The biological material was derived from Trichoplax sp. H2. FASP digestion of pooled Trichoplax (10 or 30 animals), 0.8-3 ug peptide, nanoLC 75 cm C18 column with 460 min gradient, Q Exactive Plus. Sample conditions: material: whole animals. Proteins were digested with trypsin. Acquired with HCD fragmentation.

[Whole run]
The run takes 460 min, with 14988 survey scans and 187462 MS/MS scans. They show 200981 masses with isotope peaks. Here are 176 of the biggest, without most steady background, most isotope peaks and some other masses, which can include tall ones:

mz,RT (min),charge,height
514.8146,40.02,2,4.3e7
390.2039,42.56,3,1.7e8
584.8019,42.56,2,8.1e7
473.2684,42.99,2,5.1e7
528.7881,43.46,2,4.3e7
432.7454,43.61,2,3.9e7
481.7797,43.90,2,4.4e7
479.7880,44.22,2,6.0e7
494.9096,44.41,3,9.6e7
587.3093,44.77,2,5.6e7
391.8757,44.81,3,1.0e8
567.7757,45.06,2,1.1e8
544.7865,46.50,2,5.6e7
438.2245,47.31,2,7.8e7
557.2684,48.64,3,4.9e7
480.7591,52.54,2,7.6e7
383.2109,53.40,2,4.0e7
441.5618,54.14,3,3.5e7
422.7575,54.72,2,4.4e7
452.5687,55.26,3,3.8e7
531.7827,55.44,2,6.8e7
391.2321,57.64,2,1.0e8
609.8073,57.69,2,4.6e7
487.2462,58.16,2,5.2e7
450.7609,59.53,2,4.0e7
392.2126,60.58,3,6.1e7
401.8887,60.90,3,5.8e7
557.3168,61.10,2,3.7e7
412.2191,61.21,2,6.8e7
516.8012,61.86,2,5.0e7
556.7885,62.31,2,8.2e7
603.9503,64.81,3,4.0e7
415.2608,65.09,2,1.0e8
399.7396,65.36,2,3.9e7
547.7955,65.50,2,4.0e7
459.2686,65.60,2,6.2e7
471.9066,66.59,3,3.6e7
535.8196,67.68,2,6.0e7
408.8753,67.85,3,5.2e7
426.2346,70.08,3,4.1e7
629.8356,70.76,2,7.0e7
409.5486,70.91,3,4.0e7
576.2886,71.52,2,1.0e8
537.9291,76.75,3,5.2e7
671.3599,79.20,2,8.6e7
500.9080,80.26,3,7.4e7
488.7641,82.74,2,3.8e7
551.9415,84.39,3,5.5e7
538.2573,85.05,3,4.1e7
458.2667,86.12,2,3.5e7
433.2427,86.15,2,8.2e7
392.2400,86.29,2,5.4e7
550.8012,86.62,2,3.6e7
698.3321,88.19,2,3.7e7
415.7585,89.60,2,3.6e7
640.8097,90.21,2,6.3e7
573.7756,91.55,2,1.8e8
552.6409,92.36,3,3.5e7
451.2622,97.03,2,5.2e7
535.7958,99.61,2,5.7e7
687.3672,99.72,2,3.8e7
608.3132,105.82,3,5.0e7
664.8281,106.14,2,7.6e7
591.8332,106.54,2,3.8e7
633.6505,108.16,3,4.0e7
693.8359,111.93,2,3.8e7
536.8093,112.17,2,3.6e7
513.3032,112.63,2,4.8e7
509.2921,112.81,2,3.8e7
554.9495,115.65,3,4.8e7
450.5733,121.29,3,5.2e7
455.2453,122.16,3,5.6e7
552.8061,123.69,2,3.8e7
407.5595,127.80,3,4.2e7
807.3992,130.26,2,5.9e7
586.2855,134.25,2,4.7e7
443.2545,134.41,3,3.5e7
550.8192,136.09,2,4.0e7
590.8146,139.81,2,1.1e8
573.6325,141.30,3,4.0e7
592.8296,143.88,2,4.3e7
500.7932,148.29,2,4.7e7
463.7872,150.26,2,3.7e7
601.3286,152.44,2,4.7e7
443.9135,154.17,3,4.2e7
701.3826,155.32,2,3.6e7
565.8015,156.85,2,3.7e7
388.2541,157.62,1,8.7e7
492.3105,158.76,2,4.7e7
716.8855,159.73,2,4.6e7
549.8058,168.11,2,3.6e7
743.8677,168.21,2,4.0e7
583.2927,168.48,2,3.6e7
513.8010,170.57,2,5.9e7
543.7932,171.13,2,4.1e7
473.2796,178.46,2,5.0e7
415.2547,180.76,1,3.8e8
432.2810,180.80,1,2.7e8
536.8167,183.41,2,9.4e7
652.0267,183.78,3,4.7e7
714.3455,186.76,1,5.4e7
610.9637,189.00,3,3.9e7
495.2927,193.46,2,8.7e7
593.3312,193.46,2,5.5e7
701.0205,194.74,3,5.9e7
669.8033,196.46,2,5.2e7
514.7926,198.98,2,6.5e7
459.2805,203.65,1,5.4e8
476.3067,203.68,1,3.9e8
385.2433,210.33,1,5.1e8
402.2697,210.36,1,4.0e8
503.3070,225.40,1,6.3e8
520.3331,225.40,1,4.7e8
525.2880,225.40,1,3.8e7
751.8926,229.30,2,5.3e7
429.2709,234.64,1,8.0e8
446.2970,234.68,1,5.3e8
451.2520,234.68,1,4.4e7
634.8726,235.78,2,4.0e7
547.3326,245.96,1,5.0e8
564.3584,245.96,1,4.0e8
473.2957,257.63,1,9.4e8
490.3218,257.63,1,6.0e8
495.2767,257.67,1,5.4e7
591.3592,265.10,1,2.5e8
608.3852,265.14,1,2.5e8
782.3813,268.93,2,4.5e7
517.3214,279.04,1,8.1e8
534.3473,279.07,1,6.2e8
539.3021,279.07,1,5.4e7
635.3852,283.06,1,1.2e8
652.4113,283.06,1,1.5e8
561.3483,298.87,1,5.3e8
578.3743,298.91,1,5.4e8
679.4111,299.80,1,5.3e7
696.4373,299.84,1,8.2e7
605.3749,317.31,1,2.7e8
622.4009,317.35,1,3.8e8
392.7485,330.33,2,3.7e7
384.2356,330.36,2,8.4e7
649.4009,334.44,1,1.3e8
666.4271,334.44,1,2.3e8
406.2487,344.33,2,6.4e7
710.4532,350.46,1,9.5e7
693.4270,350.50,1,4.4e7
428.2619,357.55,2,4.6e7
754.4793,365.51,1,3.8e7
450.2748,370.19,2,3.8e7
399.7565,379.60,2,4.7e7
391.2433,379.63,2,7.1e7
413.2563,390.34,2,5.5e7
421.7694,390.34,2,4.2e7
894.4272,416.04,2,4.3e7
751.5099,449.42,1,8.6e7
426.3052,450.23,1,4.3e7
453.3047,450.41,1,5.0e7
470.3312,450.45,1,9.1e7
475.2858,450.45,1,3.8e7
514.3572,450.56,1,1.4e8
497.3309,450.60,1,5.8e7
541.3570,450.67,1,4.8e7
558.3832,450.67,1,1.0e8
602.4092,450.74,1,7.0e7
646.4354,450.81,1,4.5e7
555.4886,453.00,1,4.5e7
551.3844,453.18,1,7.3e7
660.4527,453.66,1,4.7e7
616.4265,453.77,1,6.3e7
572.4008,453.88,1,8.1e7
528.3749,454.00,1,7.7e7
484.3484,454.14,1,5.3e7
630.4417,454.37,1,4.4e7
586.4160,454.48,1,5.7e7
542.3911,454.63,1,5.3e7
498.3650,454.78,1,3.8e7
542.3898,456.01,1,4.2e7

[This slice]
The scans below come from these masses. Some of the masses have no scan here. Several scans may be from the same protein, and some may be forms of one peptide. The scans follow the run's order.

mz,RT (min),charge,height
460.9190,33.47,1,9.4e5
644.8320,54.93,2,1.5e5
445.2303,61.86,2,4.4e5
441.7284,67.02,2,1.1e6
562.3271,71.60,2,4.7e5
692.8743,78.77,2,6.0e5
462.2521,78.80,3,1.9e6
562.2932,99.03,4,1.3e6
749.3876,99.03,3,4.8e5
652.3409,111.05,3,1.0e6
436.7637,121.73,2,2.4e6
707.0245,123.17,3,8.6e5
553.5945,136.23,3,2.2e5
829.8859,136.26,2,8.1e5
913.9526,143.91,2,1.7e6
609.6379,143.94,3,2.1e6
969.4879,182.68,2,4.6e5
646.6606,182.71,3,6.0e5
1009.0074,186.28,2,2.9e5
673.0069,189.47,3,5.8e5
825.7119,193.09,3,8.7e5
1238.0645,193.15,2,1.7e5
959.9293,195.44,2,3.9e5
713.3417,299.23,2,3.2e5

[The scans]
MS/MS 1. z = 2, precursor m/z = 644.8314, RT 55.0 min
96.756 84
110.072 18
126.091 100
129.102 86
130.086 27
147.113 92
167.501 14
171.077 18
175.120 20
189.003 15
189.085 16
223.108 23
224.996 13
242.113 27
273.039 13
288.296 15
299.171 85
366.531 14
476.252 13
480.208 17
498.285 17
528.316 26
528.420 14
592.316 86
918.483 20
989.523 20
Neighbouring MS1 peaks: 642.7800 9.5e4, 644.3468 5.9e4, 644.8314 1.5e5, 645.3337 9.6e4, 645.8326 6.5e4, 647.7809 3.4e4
Labelled peaks: none
Call: unknown

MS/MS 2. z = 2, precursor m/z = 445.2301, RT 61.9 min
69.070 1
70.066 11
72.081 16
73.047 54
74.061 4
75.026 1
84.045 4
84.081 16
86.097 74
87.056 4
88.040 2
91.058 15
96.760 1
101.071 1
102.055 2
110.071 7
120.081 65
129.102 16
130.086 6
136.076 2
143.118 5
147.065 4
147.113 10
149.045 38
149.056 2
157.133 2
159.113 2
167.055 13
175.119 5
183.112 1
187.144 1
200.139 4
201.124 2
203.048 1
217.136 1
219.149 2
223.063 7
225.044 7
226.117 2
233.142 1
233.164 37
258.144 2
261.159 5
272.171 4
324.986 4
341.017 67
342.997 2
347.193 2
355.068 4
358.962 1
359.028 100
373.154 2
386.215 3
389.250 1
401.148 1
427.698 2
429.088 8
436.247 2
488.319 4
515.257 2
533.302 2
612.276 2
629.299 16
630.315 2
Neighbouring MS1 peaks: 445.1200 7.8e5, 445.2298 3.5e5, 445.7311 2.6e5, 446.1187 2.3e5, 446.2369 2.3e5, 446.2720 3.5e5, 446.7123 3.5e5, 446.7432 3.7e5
Labelled peaks: 175.119 -> y1+ | 272.171 -> y2+ | 386.215 -> y3+ | 515.257 -> y4+ | 629.299 -> y5+ | 261.159 -> b2+ | 612.276 -> y5-NH3+ | 233.164 -> a2+ | 70.066 -> imm P | 84.045 -> imm E-H2O | 86.097 -> imm L/I | 87.056 -> imm N | 102.055 -> imm E | 120.081 -> imm F
Call: FLNENPR - good

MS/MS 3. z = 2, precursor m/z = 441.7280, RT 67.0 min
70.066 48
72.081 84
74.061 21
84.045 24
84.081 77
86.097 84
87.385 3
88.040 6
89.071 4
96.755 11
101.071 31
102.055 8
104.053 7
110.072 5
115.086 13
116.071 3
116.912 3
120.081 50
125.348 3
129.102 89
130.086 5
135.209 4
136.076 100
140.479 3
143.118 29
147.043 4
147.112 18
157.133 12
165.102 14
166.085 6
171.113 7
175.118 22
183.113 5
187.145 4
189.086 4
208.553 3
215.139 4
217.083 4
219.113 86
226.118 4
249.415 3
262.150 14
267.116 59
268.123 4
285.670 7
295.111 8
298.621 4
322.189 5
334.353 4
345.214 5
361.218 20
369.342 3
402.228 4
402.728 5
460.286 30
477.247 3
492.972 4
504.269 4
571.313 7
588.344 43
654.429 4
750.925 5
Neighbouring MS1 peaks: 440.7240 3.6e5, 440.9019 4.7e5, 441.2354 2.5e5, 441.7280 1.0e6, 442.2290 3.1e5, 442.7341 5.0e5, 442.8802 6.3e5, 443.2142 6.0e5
Labelled peaks: 175.118 -> y1+ | 262.150 -> y2+ | 361.218 -> y3+ | 460.286 -> y4+ | 588.344 -> y5+ | 295.111 -> b2+ | 571.313 -> y5-NH3+ | 285.670 -> y5-H2O++ | 267.116 -> a2+ | 72.081 -> imm V | 84.045 -> imm Q-NH3 | 101.071 -> imm Q | 104.053 -> imm M | 136.076 -> imm Y
Call: YMQVVSR - firm

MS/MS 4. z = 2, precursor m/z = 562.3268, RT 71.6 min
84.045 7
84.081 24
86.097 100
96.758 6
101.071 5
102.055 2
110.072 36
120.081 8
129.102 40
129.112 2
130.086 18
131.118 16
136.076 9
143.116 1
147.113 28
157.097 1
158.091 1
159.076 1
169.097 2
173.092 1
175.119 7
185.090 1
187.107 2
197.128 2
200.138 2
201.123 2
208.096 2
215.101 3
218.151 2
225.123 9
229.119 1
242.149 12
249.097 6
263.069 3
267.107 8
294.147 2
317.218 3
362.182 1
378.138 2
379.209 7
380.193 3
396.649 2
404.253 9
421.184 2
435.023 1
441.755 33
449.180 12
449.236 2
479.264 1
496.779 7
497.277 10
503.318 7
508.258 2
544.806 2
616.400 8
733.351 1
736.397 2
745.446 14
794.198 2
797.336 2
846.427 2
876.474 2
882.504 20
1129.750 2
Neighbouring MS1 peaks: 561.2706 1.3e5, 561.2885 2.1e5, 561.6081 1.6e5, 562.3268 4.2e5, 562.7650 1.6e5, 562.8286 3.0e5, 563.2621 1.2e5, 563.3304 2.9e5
Labelled peaks: 147.113 -> y1+ | 317.218 -> y3+ | 404.253 -> y4+ | 503.318 -> y5+ | 616.400 -> y6+ | 745.446 -> y7+ | 882.504 -> y8+ | 441.755 -> y8++ | 242.149 -> b2+ | 379.209 -> b3+ | 508.258 -> b4+ | 129.102 -> y1-H2O+ | 130.086 -> y1-NH3+ | 496.779 -> y9-H2O++ | 497.277 -> y9-NH3++ | 225.123 -> b2-NH3+ | 362.182 -> b3-NH3+ | 169.097 -> VS-H2O internal | 187.107 -> VS internal | 249.097 -> HE-H2O internal | 267.107 -> HE internal | 380.193 -> HEI internal | 479.264 -> HEIV internal | 84.045 -> imm E-H2O | 84.081 -> imm K-NH3 | 86.097 -> imm L/I | 101.071 -> imm Q | 102.055 -> imm E | 110.072 -> imm H
Call: IQHEIVSGLK - firm

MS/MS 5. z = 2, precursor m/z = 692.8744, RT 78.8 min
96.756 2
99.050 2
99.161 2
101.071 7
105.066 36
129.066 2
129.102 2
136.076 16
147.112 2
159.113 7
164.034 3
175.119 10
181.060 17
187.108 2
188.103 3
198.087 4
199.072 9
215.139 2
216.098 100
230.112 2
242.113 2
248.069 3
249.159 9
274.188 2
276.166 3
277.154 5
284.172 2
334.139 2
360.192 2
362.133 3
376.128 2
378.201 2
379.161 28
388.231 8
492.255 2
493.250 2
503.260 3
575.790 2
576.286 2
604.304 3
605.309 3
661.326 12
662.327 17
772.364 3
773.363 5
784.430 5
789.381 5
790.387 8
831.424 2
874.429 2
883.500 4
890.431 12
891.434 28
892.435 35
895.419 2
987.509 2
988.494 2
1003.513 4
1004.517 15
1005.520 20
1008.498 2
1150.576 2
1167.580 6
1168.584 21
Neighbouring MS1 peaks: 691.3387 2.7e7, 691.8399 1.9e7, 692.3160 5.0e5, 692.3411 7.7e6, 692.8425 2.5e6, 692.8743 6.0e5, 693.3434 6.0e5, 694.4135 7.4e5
Labelled peaks: 147.112 -> y1+ | 284.172 -> y2+ | 784.430 -> y7+ | 883.500 -> y8+ | 988.494 -> b10+ | 129.102 -> y1-H2O+ | 242.113 -> b3-H2O+ | 101.071 -> imm Q
Call: GTTELVGQTTLHK - good
Further peaks fit a co-eluting peptide: SQYLTQGTDNVR [z=2] - 175.119 -> y1+ | 216.098 -> b2+ | 274.188 -> y2+ | 379.161 -> b3+ | 388.231 -> y3+ | 503.260 -> y4+ | 604.304 -> y5+ | 661.326 -> y6+ | 789.381 -> y7+ | 890.431 -> y8+ | 1003.513 -> y9+

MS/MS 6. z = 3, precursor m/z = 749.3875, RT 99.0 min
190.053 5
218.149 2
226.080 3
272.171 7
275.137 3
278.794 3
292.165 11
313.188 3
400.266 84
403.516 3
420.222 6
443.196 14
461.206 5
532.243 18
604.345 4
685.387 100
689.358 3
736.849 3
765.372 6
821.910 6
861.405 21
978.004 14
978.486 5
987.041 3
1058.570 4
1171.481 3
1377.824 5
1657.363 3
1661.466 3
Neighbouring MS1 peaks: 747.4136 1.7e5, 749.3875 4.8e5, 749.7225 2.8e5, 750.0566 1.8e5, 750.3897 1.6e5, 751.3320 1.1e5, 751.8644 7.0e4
Labelled peaks: 400.266 -> y3+ | 689.358 -> y6+ | 861.405 -> y8+ | 765.372 -> y17++ | 821.910 -> y18++ | 978.004 -> y21++ | 292.165 -> b2+ | 420.222 -> b3+ | 604.345 -> b5+ | 275.137 -> b2-NH3+ | 313.188 -> QAL internal
Call: YKQALLGAAAAGGNVGDSSDPRK - good

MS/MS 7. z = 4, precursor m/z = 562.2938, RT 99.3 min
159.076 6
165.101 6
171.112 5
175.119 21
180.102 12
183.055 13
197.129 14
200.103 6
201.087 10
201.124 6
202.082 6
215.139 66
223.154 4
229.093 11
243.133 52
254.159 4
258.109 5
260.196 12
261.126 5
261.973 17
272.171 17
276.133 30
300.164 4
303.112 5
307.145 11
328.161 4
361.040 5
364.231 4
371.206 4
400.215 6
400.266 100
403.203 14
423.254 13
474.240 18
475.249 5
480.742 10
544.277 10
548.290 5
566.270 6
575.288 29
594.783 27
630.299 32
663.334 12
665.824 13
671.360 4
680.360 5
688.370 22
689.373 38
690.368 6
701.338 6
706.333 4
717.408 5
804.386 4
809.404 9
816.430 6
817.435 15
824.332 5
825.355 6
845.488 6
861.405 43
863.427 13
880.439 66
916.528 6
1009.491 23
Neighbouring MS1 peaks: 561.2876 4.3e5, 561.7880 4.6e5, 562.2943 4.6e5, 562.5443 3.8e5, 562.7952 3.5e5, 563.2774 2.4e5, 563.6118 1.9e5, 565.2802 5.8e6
Labelled peaks: 400.266 -> y3+ | 804.386 -> y7+ | 861.405 -> y8+ | 480.742 -> y9++ | 566.270 -> y11++ | 594.783 -> y12++ | 630.299 -> y13++ | 665.824 -> y14++ | 701.338 -> y15++ | 845.488 -> b8+ | 423.254 -> b8++ | 916.528 -> b9+ | 403.203 -> b3-NH3+ | 474.240 -> b4-NH3+ | 200.103 -> GAA internal | 229.093 -> GGN internal | 328.161 -> GGNV internal
Call: YKQALLGAAAAGGNVGDSSDPRK - good

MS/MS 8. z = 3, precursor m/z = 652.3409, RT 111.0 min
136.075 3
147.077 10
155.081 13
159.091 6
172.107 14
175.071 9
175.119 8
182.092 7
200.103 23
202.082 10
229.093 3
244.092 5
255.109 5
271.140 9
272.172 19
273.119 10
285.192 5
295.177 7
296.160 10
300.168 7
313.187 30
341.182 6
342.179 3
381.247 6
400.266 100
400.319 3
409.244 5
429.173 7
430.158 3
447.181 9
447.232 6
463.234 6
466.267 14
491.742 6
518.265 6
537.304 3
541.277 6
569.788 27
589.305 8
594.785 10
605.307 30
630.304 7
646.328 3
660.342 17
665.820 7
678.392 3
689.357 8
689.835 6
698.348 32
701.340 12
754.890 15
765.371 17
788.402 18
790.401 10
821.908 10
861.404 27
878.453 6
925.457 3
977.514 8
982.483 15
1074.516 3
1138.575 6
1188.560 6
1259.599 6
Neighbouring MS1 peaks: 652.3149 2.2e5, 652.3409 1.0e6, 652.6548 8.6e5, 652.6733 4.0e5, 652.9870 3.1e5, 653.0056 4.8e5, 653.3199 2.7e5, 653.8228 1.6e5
Relative to scan 6, the neutral mass is about 291.14 Da lighter. Recurring here: scan 6's y3+, y6+, y8+, y17++ and y18++.
Labelled peaks: 400.266 -> y3+ | 689.357 -> y6+ | 861.404 -> y8+ | 1074.516 -> y10+ | 1188.560 -> y12+ | 594.785 -> y12++ | 1259.599 -> y13+ | 630.304 -> y13++ | 665.820 -> y14++ | 701.340 -> y15++ | 765.371 -> y17++ | 821.908 -> y18++ | 878.453 -> y19++ | 200.103 -> b2+ | 313.187 -> b3+ | 182.092 -> b2-H2O+ | 295.177 -> b3-H2O+ | 296.160 -> b3-NH3+ | 409.244 -> b4-NH3+ | 466.267 -> b5-NH3+ | 537.304 -> b6-NH3+ | 678.392 -> b8-H2O+ | 977.514 -> b12-H2O+ | 172.107 -> a2+ | 285.192 -> a3+ | 646.328 -> parent-H2O+++ | 147.077 -> SS-CO internal | 175.071 -> SS internal | 229.093 -> GGN internal | 271.140 -> GNV internal
Call: QALLGAAAAGGNVGDSSDPRK - good

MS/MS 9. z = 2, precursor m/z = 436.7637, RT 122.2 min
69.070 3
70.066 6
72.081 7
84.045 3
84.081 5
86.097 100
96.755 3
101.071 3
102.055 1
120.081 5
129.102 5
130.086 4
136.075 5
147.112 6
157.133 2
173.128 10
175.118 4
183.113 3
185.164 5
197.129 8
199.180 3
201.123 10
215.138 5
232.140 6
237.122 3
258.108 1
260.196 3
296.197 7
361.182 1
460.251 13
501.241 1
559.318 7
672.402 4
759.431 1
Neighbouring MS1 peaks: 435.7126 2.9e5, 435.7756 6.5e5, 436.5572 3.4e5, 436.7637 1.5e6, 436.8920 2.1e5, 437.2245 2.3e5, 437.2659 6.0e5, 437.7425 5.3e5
Labelled peaks: 175.118 -> y1+ | 232.140 -> y2+ | 361.182 -> y3+ | 460.251 -> y4+ | 559.318 -> y5+ | 672.402 -> y6+ | 759.431 -> y7+ | 201.123 -> b2+ | 183.113 -> b2-H2O+ | 296.197 -> b3-H2O+ | 173.128 -> a2+ | 72.081 -> imm V | 84.045 -> imm E-H2O | 86.097 -> imm L/I | 102.055 -> imm E
Call: ISLVVEGR - firm

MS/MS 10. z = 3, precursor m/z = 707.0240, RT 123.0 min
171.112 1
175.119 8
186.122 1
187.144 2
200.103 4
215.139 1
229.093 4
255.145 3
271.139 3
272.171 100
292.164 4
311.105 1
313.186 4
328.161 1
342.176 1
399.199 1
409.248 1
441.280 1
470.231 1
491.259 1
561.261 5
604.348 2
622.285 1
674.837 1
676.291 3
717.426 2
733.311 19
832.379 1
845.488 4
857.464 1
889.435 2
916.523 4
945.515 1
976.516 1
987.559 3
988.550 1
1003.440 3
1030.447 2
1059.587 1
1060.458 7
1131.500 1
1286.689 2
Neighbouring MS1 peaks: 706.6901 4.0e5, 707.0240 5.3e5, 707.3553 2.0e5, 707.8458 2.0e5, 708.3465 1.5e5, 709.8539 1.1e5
Labelled peaks: 175.119 -> y1+ | 272.171 -> y2+ | 561.261 -> y5+ | 676.291 -> y6+ | 733.311 -> y7+ | 832.379 -> y8+ | 1003.440 -> y10+ | 1060.458 -> y11+ | 1131.500 -> y12+ | 292.164 -> b2+ | 491.259 -> b4+ | 604.348 -> b5+ | 717.426 -> b6+ | 845.488 -> b8+ | 916.523 -> b9+ | 987.559 -> b10+ | 1286.689 -> b14+ | 255.145 -> y2-NH3+ | 171.112 -> LG internal | 200.103 -> QA internal | 229.093 -> GGN internal | 271.139 -> GNV internal | 313.186 -> QAL internal | 328.161 -> GGNV internal | 441.280 -> KQAL internal
Call: YKQALLGAAAAGGNVGDSSDPR isolated at M+1 - firm

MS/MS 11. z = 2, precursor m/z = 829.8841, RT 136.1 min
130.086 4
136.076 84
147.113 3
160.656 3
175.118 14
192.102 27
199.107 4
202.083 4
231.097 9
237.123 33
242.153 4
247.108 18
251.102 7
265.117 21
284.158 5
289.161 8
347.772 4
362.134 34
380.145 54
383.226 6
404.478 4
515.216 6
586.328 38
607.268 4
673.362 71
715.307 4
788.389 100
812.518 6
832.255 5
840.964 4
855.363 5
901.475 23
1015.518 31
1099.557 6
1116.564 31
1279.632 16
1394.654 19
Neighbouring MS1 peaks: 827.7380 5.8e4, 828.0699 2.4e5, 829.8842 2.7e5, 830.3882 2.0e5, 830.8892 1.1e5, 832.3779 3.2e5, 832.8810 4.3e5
Labelled peaks: 175.118 -> y1+ | 289.161 -> y2+ | 586.328 -> y5+ | 673.362 -> y6+ | 788.389 -> y7+ | 901.475 -> y8+ | 1015.518 -> y9+ | 1116.564 -> y10+ | 1279.632 -> y11+ | 1394.654 -> y12+ | 265.117 -> b2+ | 380.145 -> b3+ | 247.108 -> b2-H2O+ | 362.134 -> b3-H2O+ | 237.123 -> a2+ | 199.107 -> PT internal | 136.076 -> imm Y
Call: YTDYTNIDSPTVNR - firm

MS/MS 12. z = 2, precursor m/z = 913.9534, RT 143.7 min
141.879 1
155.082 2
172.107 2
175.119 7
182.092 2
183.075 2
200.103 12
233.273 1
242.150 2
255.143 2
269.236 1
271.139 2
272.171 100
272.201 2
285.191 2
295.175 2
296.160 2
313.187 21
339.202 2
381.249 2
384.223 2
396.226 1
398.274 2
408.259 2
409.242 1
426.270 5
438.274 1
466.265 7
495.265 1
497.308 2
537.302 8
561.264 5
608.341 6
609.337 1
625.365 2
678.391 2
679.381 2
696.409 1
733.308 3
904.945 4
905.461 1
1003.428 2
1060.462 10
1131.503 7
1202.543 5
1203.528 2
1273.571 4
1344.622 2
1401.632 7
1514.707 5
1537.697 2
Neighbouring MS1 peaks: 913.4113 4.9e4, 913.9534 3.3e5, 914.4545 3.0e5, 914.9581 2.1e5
Relative to scan 8, the neutral mass is about 128.11 Da lighter. Shared peaks include scan 8's b2+ and b3+. Moved by the same mass: scan 8's y8+ to 733.308 (y7+ here), y12+ to 1060.462 (y11+ here), y13+ to 1131.503 (y12+ here).
Labelled peaks: 175.119 -> y1+ | 272.171 -> y2+ | 561.264 -> y5+ | 733.308 -> y7+ | 1003.428 -> y10+ | 1060.462 -> y11+ | 1131.503 -> y12+ | 1202.543 -> y13+ | 1273.571 -> y14+ | 1344.622 -> y15+ | 1401.632 -> y16+ | 1514.707 -> y17+ | 200.103 -> b2+ | 313.187 -> b3+ | 426.270 -> b4+ | 625.365 -> b7+ | 696.409 -> b8+ | 255.143 -> y2-NH3+ | 182.092 -> b2-H2O+ | 183.075 -> b2-NH3+ | 295.175 -> b3-H2O+ | 296.160 -> b3-NH3+ | 408.259 -> b4-H2O+ | 409.242 -> b4-NH3+ | 466.265 -> b5-NH3+ | 537.302 -> b6-NH3+ | 608.341 -> b7-NH3+ | 678.391 -> b8-H2O+ | 679.381 -> b8-NH3+ | 172.107 -> a2+ | 285.191 -> a3+ | 398.274 -> a4+ | 904.945 -> parent-H2O++ | 242.150 -> LGA internal | 271.139 -> GNV internal
Call: QALLGAAAAGGNVGDSSDPR - firm

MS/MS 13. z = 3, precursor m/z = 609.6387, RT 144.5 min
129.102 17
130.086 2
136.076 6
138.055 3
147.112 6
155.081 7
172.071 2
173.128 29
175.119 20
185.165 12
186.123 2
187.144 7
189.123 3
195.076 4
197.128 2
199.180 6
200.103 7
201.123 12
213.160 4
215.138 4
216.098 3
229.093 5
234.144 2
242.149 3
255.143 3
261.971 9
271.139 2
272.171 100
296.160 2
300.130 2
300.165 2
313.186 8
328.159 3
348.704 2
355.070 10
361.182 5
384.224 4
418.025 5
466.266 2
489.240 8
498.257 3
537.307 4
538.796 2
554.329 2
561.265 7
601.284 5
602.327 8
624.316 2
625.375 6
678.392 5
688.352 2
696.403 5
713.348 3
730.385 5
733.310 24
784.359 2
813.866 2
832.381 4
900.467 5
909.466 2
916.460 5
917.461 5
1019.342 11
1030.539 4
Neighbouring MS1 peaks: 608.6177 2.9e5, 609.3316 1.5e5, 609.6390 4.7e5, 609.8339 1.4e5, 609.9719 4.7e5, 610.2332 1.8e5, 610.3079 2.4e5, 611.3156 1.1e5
Same neutral mass as scan 12, at another charge. The peaks in common include that scan's b2+, b3+, b8+, y1+, y2+, y5+ and y7+.
Labelled peaks: 175.119 -> y1+ | 272.171 -> y2+ | 561.265 -> y5+ | 733.310 -> y7+ | 832.381 -> y8+ | 200.103 -> b2+ | 313.186 -> b3+ | 554.329 -> b6+ | 696.403 -> b8+ | 255.143 -> y2-NH3+ | 296.160 -> b3-NH3+ | 466.266 -> b5-NH3+ | 537.307 -> b6-NH3+ | 678.392 -> b8-H2O+ | 172.071 -> GN internal | 229.093 -> GGN internal | 242.149 -> LGA internal | 271.139 -> GNV internal | 300.130 -> AGGN internal | 328.159 -> GGNV internal
Call: QALLGAAAAGGNVGDSSDPR - firm

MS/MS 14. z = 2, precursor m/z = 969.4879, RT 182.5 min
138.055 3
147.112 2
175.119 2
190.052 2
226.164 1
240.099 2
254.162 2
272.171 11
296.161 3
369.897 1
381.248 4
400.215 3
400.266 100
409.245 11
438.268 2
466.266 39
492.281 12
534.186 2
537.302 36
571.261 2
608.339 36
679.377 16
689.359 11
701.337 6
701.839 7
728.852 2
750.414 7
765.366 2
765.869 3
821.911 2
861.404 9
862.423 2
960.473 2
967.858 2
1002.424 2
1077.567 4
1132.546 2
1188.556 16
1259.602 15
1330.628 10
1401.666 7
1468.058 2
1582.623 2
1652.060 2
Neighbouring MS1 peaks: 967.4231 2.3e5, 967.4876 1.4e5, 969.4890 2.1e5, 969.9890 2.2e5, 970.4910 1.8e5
Compared with scan 8, this peptide measures about 17.04 Da lighter. Shared peaks include scan 8's y3+, y6+, y8+, y12+, y13+, y15++, y17++ and y18++.
Labelled peaks: 147.112 -> y1+ | 400.266 -> y3+ | 689.359 -> y6+ | 861.404 -> y8+ | 960.473 -> y9+ | 1188.556 -> y12+ | 1259.602 -> y13+ | 1330.628 -> y14+ | 1401.666 -> y15+ | 701.337 -> y15++ | 765.366 -> y17++ | 821.911 -> y18++ | 296.161 -> b3+ | 409.245 -> b4+ | 466.266 -> b5+ | 537.302 -> b6+ | 608.339 -> b7+ | 679.377 -> b8+ | 750.414 -> b9+ | 1077.567 -> b13+ | 381.248 -> a4+ | 438.268 -> a5+ | 226.164 -> PR-CO internal | 254.162 -> PR internal | 701.839 -> y15++ isotope | 765.869 -> y17++ isotope
Call: (pyro)-QALLGAAAAGGNVGDSSDPRK - firm

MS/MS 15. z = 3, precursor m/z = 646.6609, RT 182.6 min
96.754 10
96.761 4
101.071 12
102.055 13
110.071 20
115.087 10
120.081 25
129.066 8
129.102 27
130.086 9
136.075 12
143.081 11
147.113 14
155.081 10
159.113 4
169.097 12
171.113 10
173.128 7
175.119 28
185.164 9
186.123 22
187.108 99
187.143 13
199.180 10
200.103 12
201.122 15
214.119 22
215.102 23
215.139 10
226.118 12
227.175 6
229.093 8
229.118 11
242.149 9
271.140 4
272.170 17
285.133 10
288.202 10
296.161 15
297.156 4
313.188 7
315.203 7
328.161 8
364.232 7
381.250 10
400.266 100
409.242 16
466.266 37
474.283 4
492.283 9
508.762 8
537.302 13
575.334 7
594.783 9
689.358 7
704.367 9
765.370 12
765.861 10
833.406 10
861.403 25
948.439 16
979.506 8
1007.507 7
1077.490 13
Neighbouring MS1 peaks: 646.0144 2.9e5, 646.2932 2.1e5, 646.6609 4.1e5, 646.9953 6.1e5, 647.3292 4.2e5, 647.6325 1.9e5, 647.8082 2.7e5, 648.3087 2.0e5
The same neutral mass as scan 14, in a different charge state and at about the same time. Recurring here: scan 14's b4+, b5+, b6+, y1+, y3+, y6+, y8+ and y17++.
Labelled peaks: 147.113 -> y1+ | 400.266 -> y3+ | 689.358 -> y6+ | 861.403 -> y8+ | 594.783 -> y12++ | 765.370 -> y17++ | 296.161 -> b3+ | 409.242 -> b4+ | 466.266 -> b5+ | 537.302 -> b6+ | 129.102 -> y1-H2O+ | 130.086 -> y1-NH3+ | 155.081 -> a2+ | 381.250 -> a4+ | 200.103 -> GAA internal | 214.119 -> AAA internal | 229.093 -> GGN internal | 242.149 -> LGA internal | 271.140 -> GNV internal | 313.188 -> LGAA internal | 328.161 -> GGNV internal | 101.071 -> imm Q
Call: (pyro)-QALLGAAAAGGNVGDSSDPRK - good

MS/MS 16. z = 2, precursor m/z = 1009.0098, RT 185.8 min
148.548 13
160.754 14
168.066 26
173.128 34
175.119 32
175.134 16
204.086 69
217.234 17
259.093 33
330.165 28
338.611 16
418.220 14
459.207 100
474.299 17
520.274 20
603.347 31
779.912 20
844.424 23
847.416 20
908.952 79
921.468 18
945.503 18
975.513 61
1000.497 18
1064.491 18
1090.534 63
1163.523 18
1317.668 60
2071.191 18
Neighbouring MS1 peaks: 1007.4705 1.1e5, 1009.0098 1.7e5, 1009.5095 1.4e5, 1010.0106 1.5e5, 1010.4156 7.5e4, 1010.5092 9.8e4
Labelled peaks: 175.119 -> y1+ | 474.299 -> y4+ | 603.347 -> y5+ | 847.416 -> y7+ | 975.513 -> y8+ | 1090.534 -> y9+ | 1317.668 -> y11+ | 779.912 -> y13++ | 844.424 -> y14++ | 908.952 -> y15++ | 330.165 -> b3+ | 459.207 -> b4+ | 173.128 -> a2+ | 1000.497 -> parent-NH3++ | 259.093 -> EE internal
Call: SIEEIQNLDKEDESLVR - firm

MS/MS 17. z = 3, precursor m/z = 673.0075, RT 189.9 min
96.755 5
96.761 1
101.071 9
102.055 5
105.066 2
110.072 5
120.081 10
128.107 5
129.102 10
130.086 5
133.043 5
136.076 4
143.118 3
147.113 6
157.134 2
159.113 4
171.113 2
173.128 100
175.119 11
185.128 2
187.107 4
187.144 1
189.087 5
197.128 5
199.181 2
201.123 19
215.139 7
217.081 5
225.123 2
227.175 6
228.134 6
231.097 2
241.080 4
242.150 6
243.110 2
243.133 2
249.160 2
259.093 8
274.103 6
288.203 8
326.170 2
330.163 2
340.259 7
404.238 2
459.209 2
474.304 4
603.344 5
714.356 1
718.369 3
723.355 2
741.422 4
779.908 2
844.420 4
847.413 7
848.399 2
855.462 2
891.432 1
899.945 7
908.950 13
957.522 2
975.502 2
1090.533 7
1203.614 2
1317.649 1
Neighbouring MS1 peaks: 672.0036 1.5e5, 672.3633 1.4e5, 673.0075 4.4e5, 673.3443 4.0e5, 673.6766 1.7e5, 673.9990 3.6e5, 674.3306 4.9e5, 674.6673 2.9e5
The same neutral mass as scan 16, in a different charge state, but 4 min later. Recurring here: that scan's y5+, y7+, y8+, y9+, y11+, y13++, y14++ and y15++.
Labelled peaks: 175.119 -> y1+ | 474.304 -> y4+ | 603.344 -> y5+ | 718.369 -> y6+ | 847.413 -> y7+ | 975.502 -> y8+ | 1090.533 -> y9+ | 1203.614 -> y10+ | 1317.649 -> y11+ | 723.355 -> y12++ | 779.908 -> y13++ | 844.420 -> y14++ | 908.950 -> y15++ | 201.123 -> b2+ | 330.163 -> b3+ | 459.209 -> b4+ | 714.356 -> y12-H2O++ | 899.945 -> y15-H2O++ | 173.128 -> a2+ | 189.087 -> ES-CO internal | 215.139 -> IE-CO internal | 217.081 -> ES internal | 225.123 -> IE-H2O internal | 228.134 -> NL internal | 231.097 -> EE-CO internal | 241.080 -> EE-H2O internal | 242.150 -> IQ internal | 243.110 -> QN internal | 243.133 -> IE internal | 259.093 -> EE internal | 101.071 -> imm Q | 102.055 -> imm E
Call: SIEEIQNLDKEDESLVR - firm

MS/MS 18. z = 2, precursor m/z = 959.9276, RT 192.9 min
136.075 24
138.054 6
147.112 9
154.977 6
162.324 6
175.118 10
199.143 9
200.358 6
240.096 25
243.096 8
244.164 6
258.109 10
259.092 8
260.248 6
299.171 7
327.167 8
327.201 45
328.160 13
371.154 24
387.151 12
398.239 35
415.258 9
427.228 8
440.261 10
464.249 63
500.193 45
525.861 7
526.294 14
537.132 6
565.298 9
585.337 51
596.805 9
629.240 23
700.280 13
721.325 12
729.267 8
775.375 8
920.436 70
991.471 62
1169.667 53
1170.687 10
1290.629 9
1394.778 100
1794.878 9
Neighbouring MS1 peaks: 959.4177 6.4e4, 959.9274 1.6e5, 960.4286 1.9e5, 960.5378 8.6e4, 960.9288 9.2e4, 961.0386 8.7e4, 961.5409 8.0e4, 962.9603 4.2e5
Labelled peaks: 147.112 -> y1+ | 464.249 -> y4+ | 565.298 -> y5+ | 920.436 -> y8+ | 991.471 -> y9+ | 1290.629 -> y12+ | 243.096 -> b2+ | 371.154 -> b3+ | 500.193 -> b4+ | 629.240 -> b5+ | 700.280 -> b6+ | 240.096 -> EQ-H2O internal | 258.109 -> EQ internal | 259.092 -> EE internal | 387.151 -> EQE internal | 136.075 -> imm Y
Call: (ac)-AEQEEADIAPEETPGYK - firm

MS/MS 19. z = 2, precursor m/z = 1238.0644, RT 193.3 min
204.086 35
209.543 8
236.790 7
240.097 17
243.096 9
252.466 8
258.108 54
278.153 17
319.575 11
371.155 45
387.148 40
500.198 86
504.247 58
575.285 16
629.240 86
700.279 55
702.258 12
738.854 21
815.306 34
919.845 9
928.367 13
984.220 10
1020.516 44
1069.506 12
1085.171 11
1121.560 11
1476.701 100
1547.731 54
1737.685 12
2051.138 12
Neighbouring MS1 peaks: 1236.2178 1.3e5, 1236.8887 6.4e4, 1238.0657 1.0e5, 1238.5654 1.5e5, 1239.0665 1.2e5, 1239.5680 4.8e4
Compared with scan 18, this peptide measures about 556.27 Da heavier. Recurring here: scan 18's b2+, b3+, b4+, b5+ and b6+. Shifted by that mass: that scan's y4+ to 1020.516 (y9+ here), y5+ to 1121.560 (y10+ here), y8+ to 1476.701 (y13+ here), y9+ to 1547.731 (y14+ here).
Labelled peaks: 278.153 -> y2+ | 504.247 -> y4+ | 575.285 -> y5+ | 1020.516 -> y9+ | 1121.560 -> y10+ | 1476.701 -> y13+ | 738.854 -> y13++ | 1547.731 -> y14+ | 243.096 -> b2+ | 371.155 -> b3+ | 500.198 -> b4+ | 629.240 -> b5+ | 700.279 -> b6+ | 815.306 -> b7+ | 240.097 -> EQ-H2O internal | 258.108 -> EQ internal | 387.148 -> EQE internal
Call: (ac)-AEQEEADIAPEETPGYKAPEMK - firm

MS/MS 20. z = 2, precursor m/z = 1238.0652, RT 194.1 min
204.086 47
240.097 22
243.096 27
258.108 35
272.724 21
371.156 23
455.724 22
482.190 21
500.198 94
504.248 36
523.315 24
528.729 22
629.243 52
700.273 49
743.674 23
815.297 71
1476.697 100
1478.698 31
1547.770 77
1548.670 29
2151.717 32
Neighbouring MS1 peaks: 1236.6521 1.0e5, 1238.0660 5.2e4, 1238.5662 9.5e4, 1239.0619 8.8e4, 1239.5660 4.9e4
The same precursor as scan 19. The peaks in common include scan 19's b2+, b3+, b4+, b5+, b6+, b7+, y4+ and y13+.
Labelled peaks: 504.248 -> y4+ | 1476.697 -> y13+ | 1547.770 -> y14+ | 243.096 -> b2+ | 371.156 -> b3+ | 500.198 -> b4+ | 629.243 -> b5+ | 700.273 -> b6+ | 815.297 -> b7+ | 482.190 -> b4-H2O+ | 240.097 -> EQ-H2O internal | 258.108 -> EQ internal
Call: (ac)-AEQEEADIAPEETPGYKAPEMK - good

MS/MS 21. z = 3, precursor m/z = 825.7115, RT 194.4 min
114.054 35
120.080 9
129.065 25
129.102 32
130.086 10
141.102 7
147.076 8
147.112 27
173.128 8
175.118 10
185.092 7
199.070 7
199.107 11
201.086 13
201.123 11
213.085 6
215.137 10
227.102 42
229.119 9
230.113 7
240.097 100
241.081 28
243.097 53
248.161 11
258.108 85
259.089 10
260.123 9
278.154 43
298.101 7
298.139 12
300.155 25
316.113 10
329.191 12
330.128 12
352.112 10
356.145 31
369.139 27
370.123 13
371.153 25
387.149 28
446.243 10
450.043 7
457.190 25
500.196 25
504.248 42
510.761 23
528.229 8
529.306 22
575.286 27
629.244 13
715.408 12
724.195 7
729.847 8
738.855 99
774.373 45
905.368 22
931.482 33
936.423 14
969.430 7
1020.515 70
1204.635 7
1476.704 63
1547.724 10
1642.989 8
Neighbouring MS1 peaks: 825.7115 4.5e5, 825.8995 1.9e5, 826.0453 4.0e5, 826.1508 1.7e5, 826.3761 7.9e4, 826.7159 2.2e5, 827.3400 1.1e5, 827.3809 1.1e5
The same neutral mass as scan 19, at another charge. The peaks in common include scan 19's b5+, y2+, y4+, y5+, y9+, y13+, y13++ and y14+.
Labelled peaks: 147.112 -> y1+ | 278.154 -> y2+ | 504.248 -> y4+ | 575.286 -> y5+ | 1020.515 -> y9+ | 510.761 -> y9++ | 1476.704 -> y13+ | 738.855 -> y13++ | 1547.724 -> y14+ | 774.373 -> y14++ | 114.054 -> b1+ | 243.097 -> b2+ | 371.153 -> b3+ | 500.196 -> b4+ | 629.244 -> b5+ | 129.102 -> y1-H2O+ | 130.086 -> y1-NH3+ | 729.847 -> y13-H2O++ | 199.107 -> TP internal | 201.086 -> EA internal | 201.123 -> DI-CO internal | 227.102 -> PE internal | 229.119 -> DI internal | 230.113 -> EQ-CO internal | 240.097 -> EQ-H2O internal | 241.081 -> EE-H2O internal | 258.108 -> EQ internal | 259.089 -> EE internal | 298.101 -> EAD-H2O internal | 298.139 -> APE internal | 300.155 -> ADI internal | 316.113 -> EAD internal | 330.128 -> EEA internal | 356.145 -> PEE internal | 369.139 -> EQE-H2O internal | 387.149 -> EQE internal | 457.190 -> PEET internal
Call: (ac)-AEQEEADIAPEETPGYKAPEMK - firm

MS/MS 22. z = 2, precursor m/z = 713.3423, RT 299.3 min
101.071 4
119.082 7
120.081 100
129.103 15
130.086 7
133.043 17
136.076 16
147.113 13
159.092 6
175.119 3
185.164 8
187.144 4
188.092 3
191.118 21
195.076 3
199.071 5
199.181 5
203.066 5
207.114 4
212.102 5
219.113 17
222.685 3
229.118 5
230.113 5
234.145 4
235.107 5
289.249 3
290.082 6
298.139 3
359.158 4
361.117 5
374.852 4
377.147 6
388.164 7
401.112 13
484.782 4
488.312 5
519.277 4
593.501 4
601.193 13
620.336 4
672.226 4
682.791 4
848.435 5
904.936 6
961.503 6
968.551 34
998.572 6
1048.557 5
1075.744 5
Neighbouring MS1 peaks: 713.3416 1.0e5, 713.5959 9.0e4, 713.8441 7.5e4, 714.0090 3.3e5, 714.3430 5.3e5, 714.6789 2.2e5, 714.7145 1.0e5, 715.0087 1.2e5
Labelled peaks: 147.113 -> y1+ | 234.145 -> y2+ | 519.277 -> y5+ | 848.435 -> y8+ | 1048.557 -> y10+ | 129.103 -> y1-H2O+ | 130.086 -> y1-NH3+ | 203.066 -> a2+ | 120.081 -> imm F
Call: DDFSLDLTGDISK - firm

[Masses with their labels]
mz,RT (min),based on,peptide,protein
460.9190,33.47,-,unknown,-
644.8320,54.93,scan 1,unknown,-
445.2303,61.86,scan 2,FLNENPR,Carboxylic ester hydrolase (B3SA22)
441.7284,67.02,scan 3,YMQVVSR,Rho GDP-dissociation inhibitor 3 (B3RMN3)
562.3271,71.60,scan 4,IQHEIVSGLK,Rho GDP-dissociation inhibitor 3 (B3RMN3)
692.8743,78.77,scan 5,GTTELVGQTTLHK,Carboxylic ester hydrolase (B3SA22)
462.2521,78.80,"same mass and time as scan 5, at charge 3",GTTELVGQTTLHK,Carboxylic ester hydrolase (B3SA22)
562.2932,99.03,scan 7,YKQALLGAAAAGGNVGDSSDPRK,Rho GDP-dissociation inhibitor 3 (B3RMN3)
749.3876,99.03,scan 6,YKQALLGAAAAGGNVGDSSDPRK,Rho GDP-dissociation inhibitor 3 (B3RMN3)
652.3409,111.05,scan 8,QALLGAAAAGGNVGDSSDPRK,Rho GDP-dissociation inhibitor 3 (B3RMN3)
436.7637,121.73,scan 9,ISLVVEGR,Rho GDP-dissociation inhibitor 3 (B3RMN3)
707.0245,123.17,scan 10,YKQALLGAAAAGGNVGDSSDPR isolated at M+1,Rho GDP-dissociation inhibitor 3 (B3RMN3)
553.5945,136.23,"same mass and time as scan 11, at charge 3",YTDYTNIDSPTVNR,Carboxylic ester hydrolase (B3SA22)
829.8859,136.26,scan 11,YTDYTNIDSPTVNR,Carboxylic ester hydrolase (B3SA22)
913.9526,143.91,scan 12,QALLGAAAAGGNVGDSSDPR,Rho GDP-dissociation inhibitor 3 (B3RMN3)
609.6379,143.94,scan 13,QALLGAAAAGGNVGDSSDPR,Rho GDP-dissociation inhibitor 3 (B3RMN3)
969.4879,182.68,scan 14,(pyro)-QALLGAAAAGGNVGDSSDPRK,Rho GDP-dissociation inhibitor 3 (B3RMN3)
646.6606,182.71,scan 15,(pyro)-QALLGAAAAGGNVGDSSDPRK,Rho GDP-dissociation inhibitor 3 (B3RMN3)
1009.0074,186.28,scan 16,SIEEIQNLDKEDESLVR,Rho GDP-dissociation inhibitor 3 (B3RMN3)
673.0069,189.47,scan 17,SIEEIQNLDKEDESLVR,Rho GDP-dissociation inhibitor 3 (B3RMN3)
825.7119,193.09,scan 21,(ac)-AEQEEADIAPEETPGYKAPEMK,Rho GDP-dissociation inhibitor 3 (B3RMN3)
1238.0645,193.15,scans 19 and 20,(ac)-AEQEEADIAPEETPGYKAPEMK,Rho GDP-dissociation inhibitor 3 (B3RMN3)
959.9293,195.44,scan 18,(ac)-AEQEEADIAPEETPGYK,Rho GDP-dissociation inhibitor 3 (B3RMN3)
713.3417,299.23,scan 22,DDFSLDLTGDISK,Rho GDP-dissociation inhibitor 3 (B3RMN3)

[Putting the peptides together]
- Scans 2, 5 and 11: 3 peptides of Carboxylic ester hydrolase (TRIADDRAFT_61106, B3SA22, Trichoplax adhaerens). These scans cover residues 36-48, 312-318 and 376-389 of its 536 residues.
- Scans 3, 4, 6, 7, 8, 9, 10, 12, 13, 14, 15, 16, 17, 18, 19, 20, 21 and 22: 11 peptides of Rho GDP-dissociation inhibitor 3 (TRIADDRAFT_63598, B3RMN3, Trichoplax adhaerens). These scans cover residues 2-63, 69-89 and 111-127 of its 196 residues.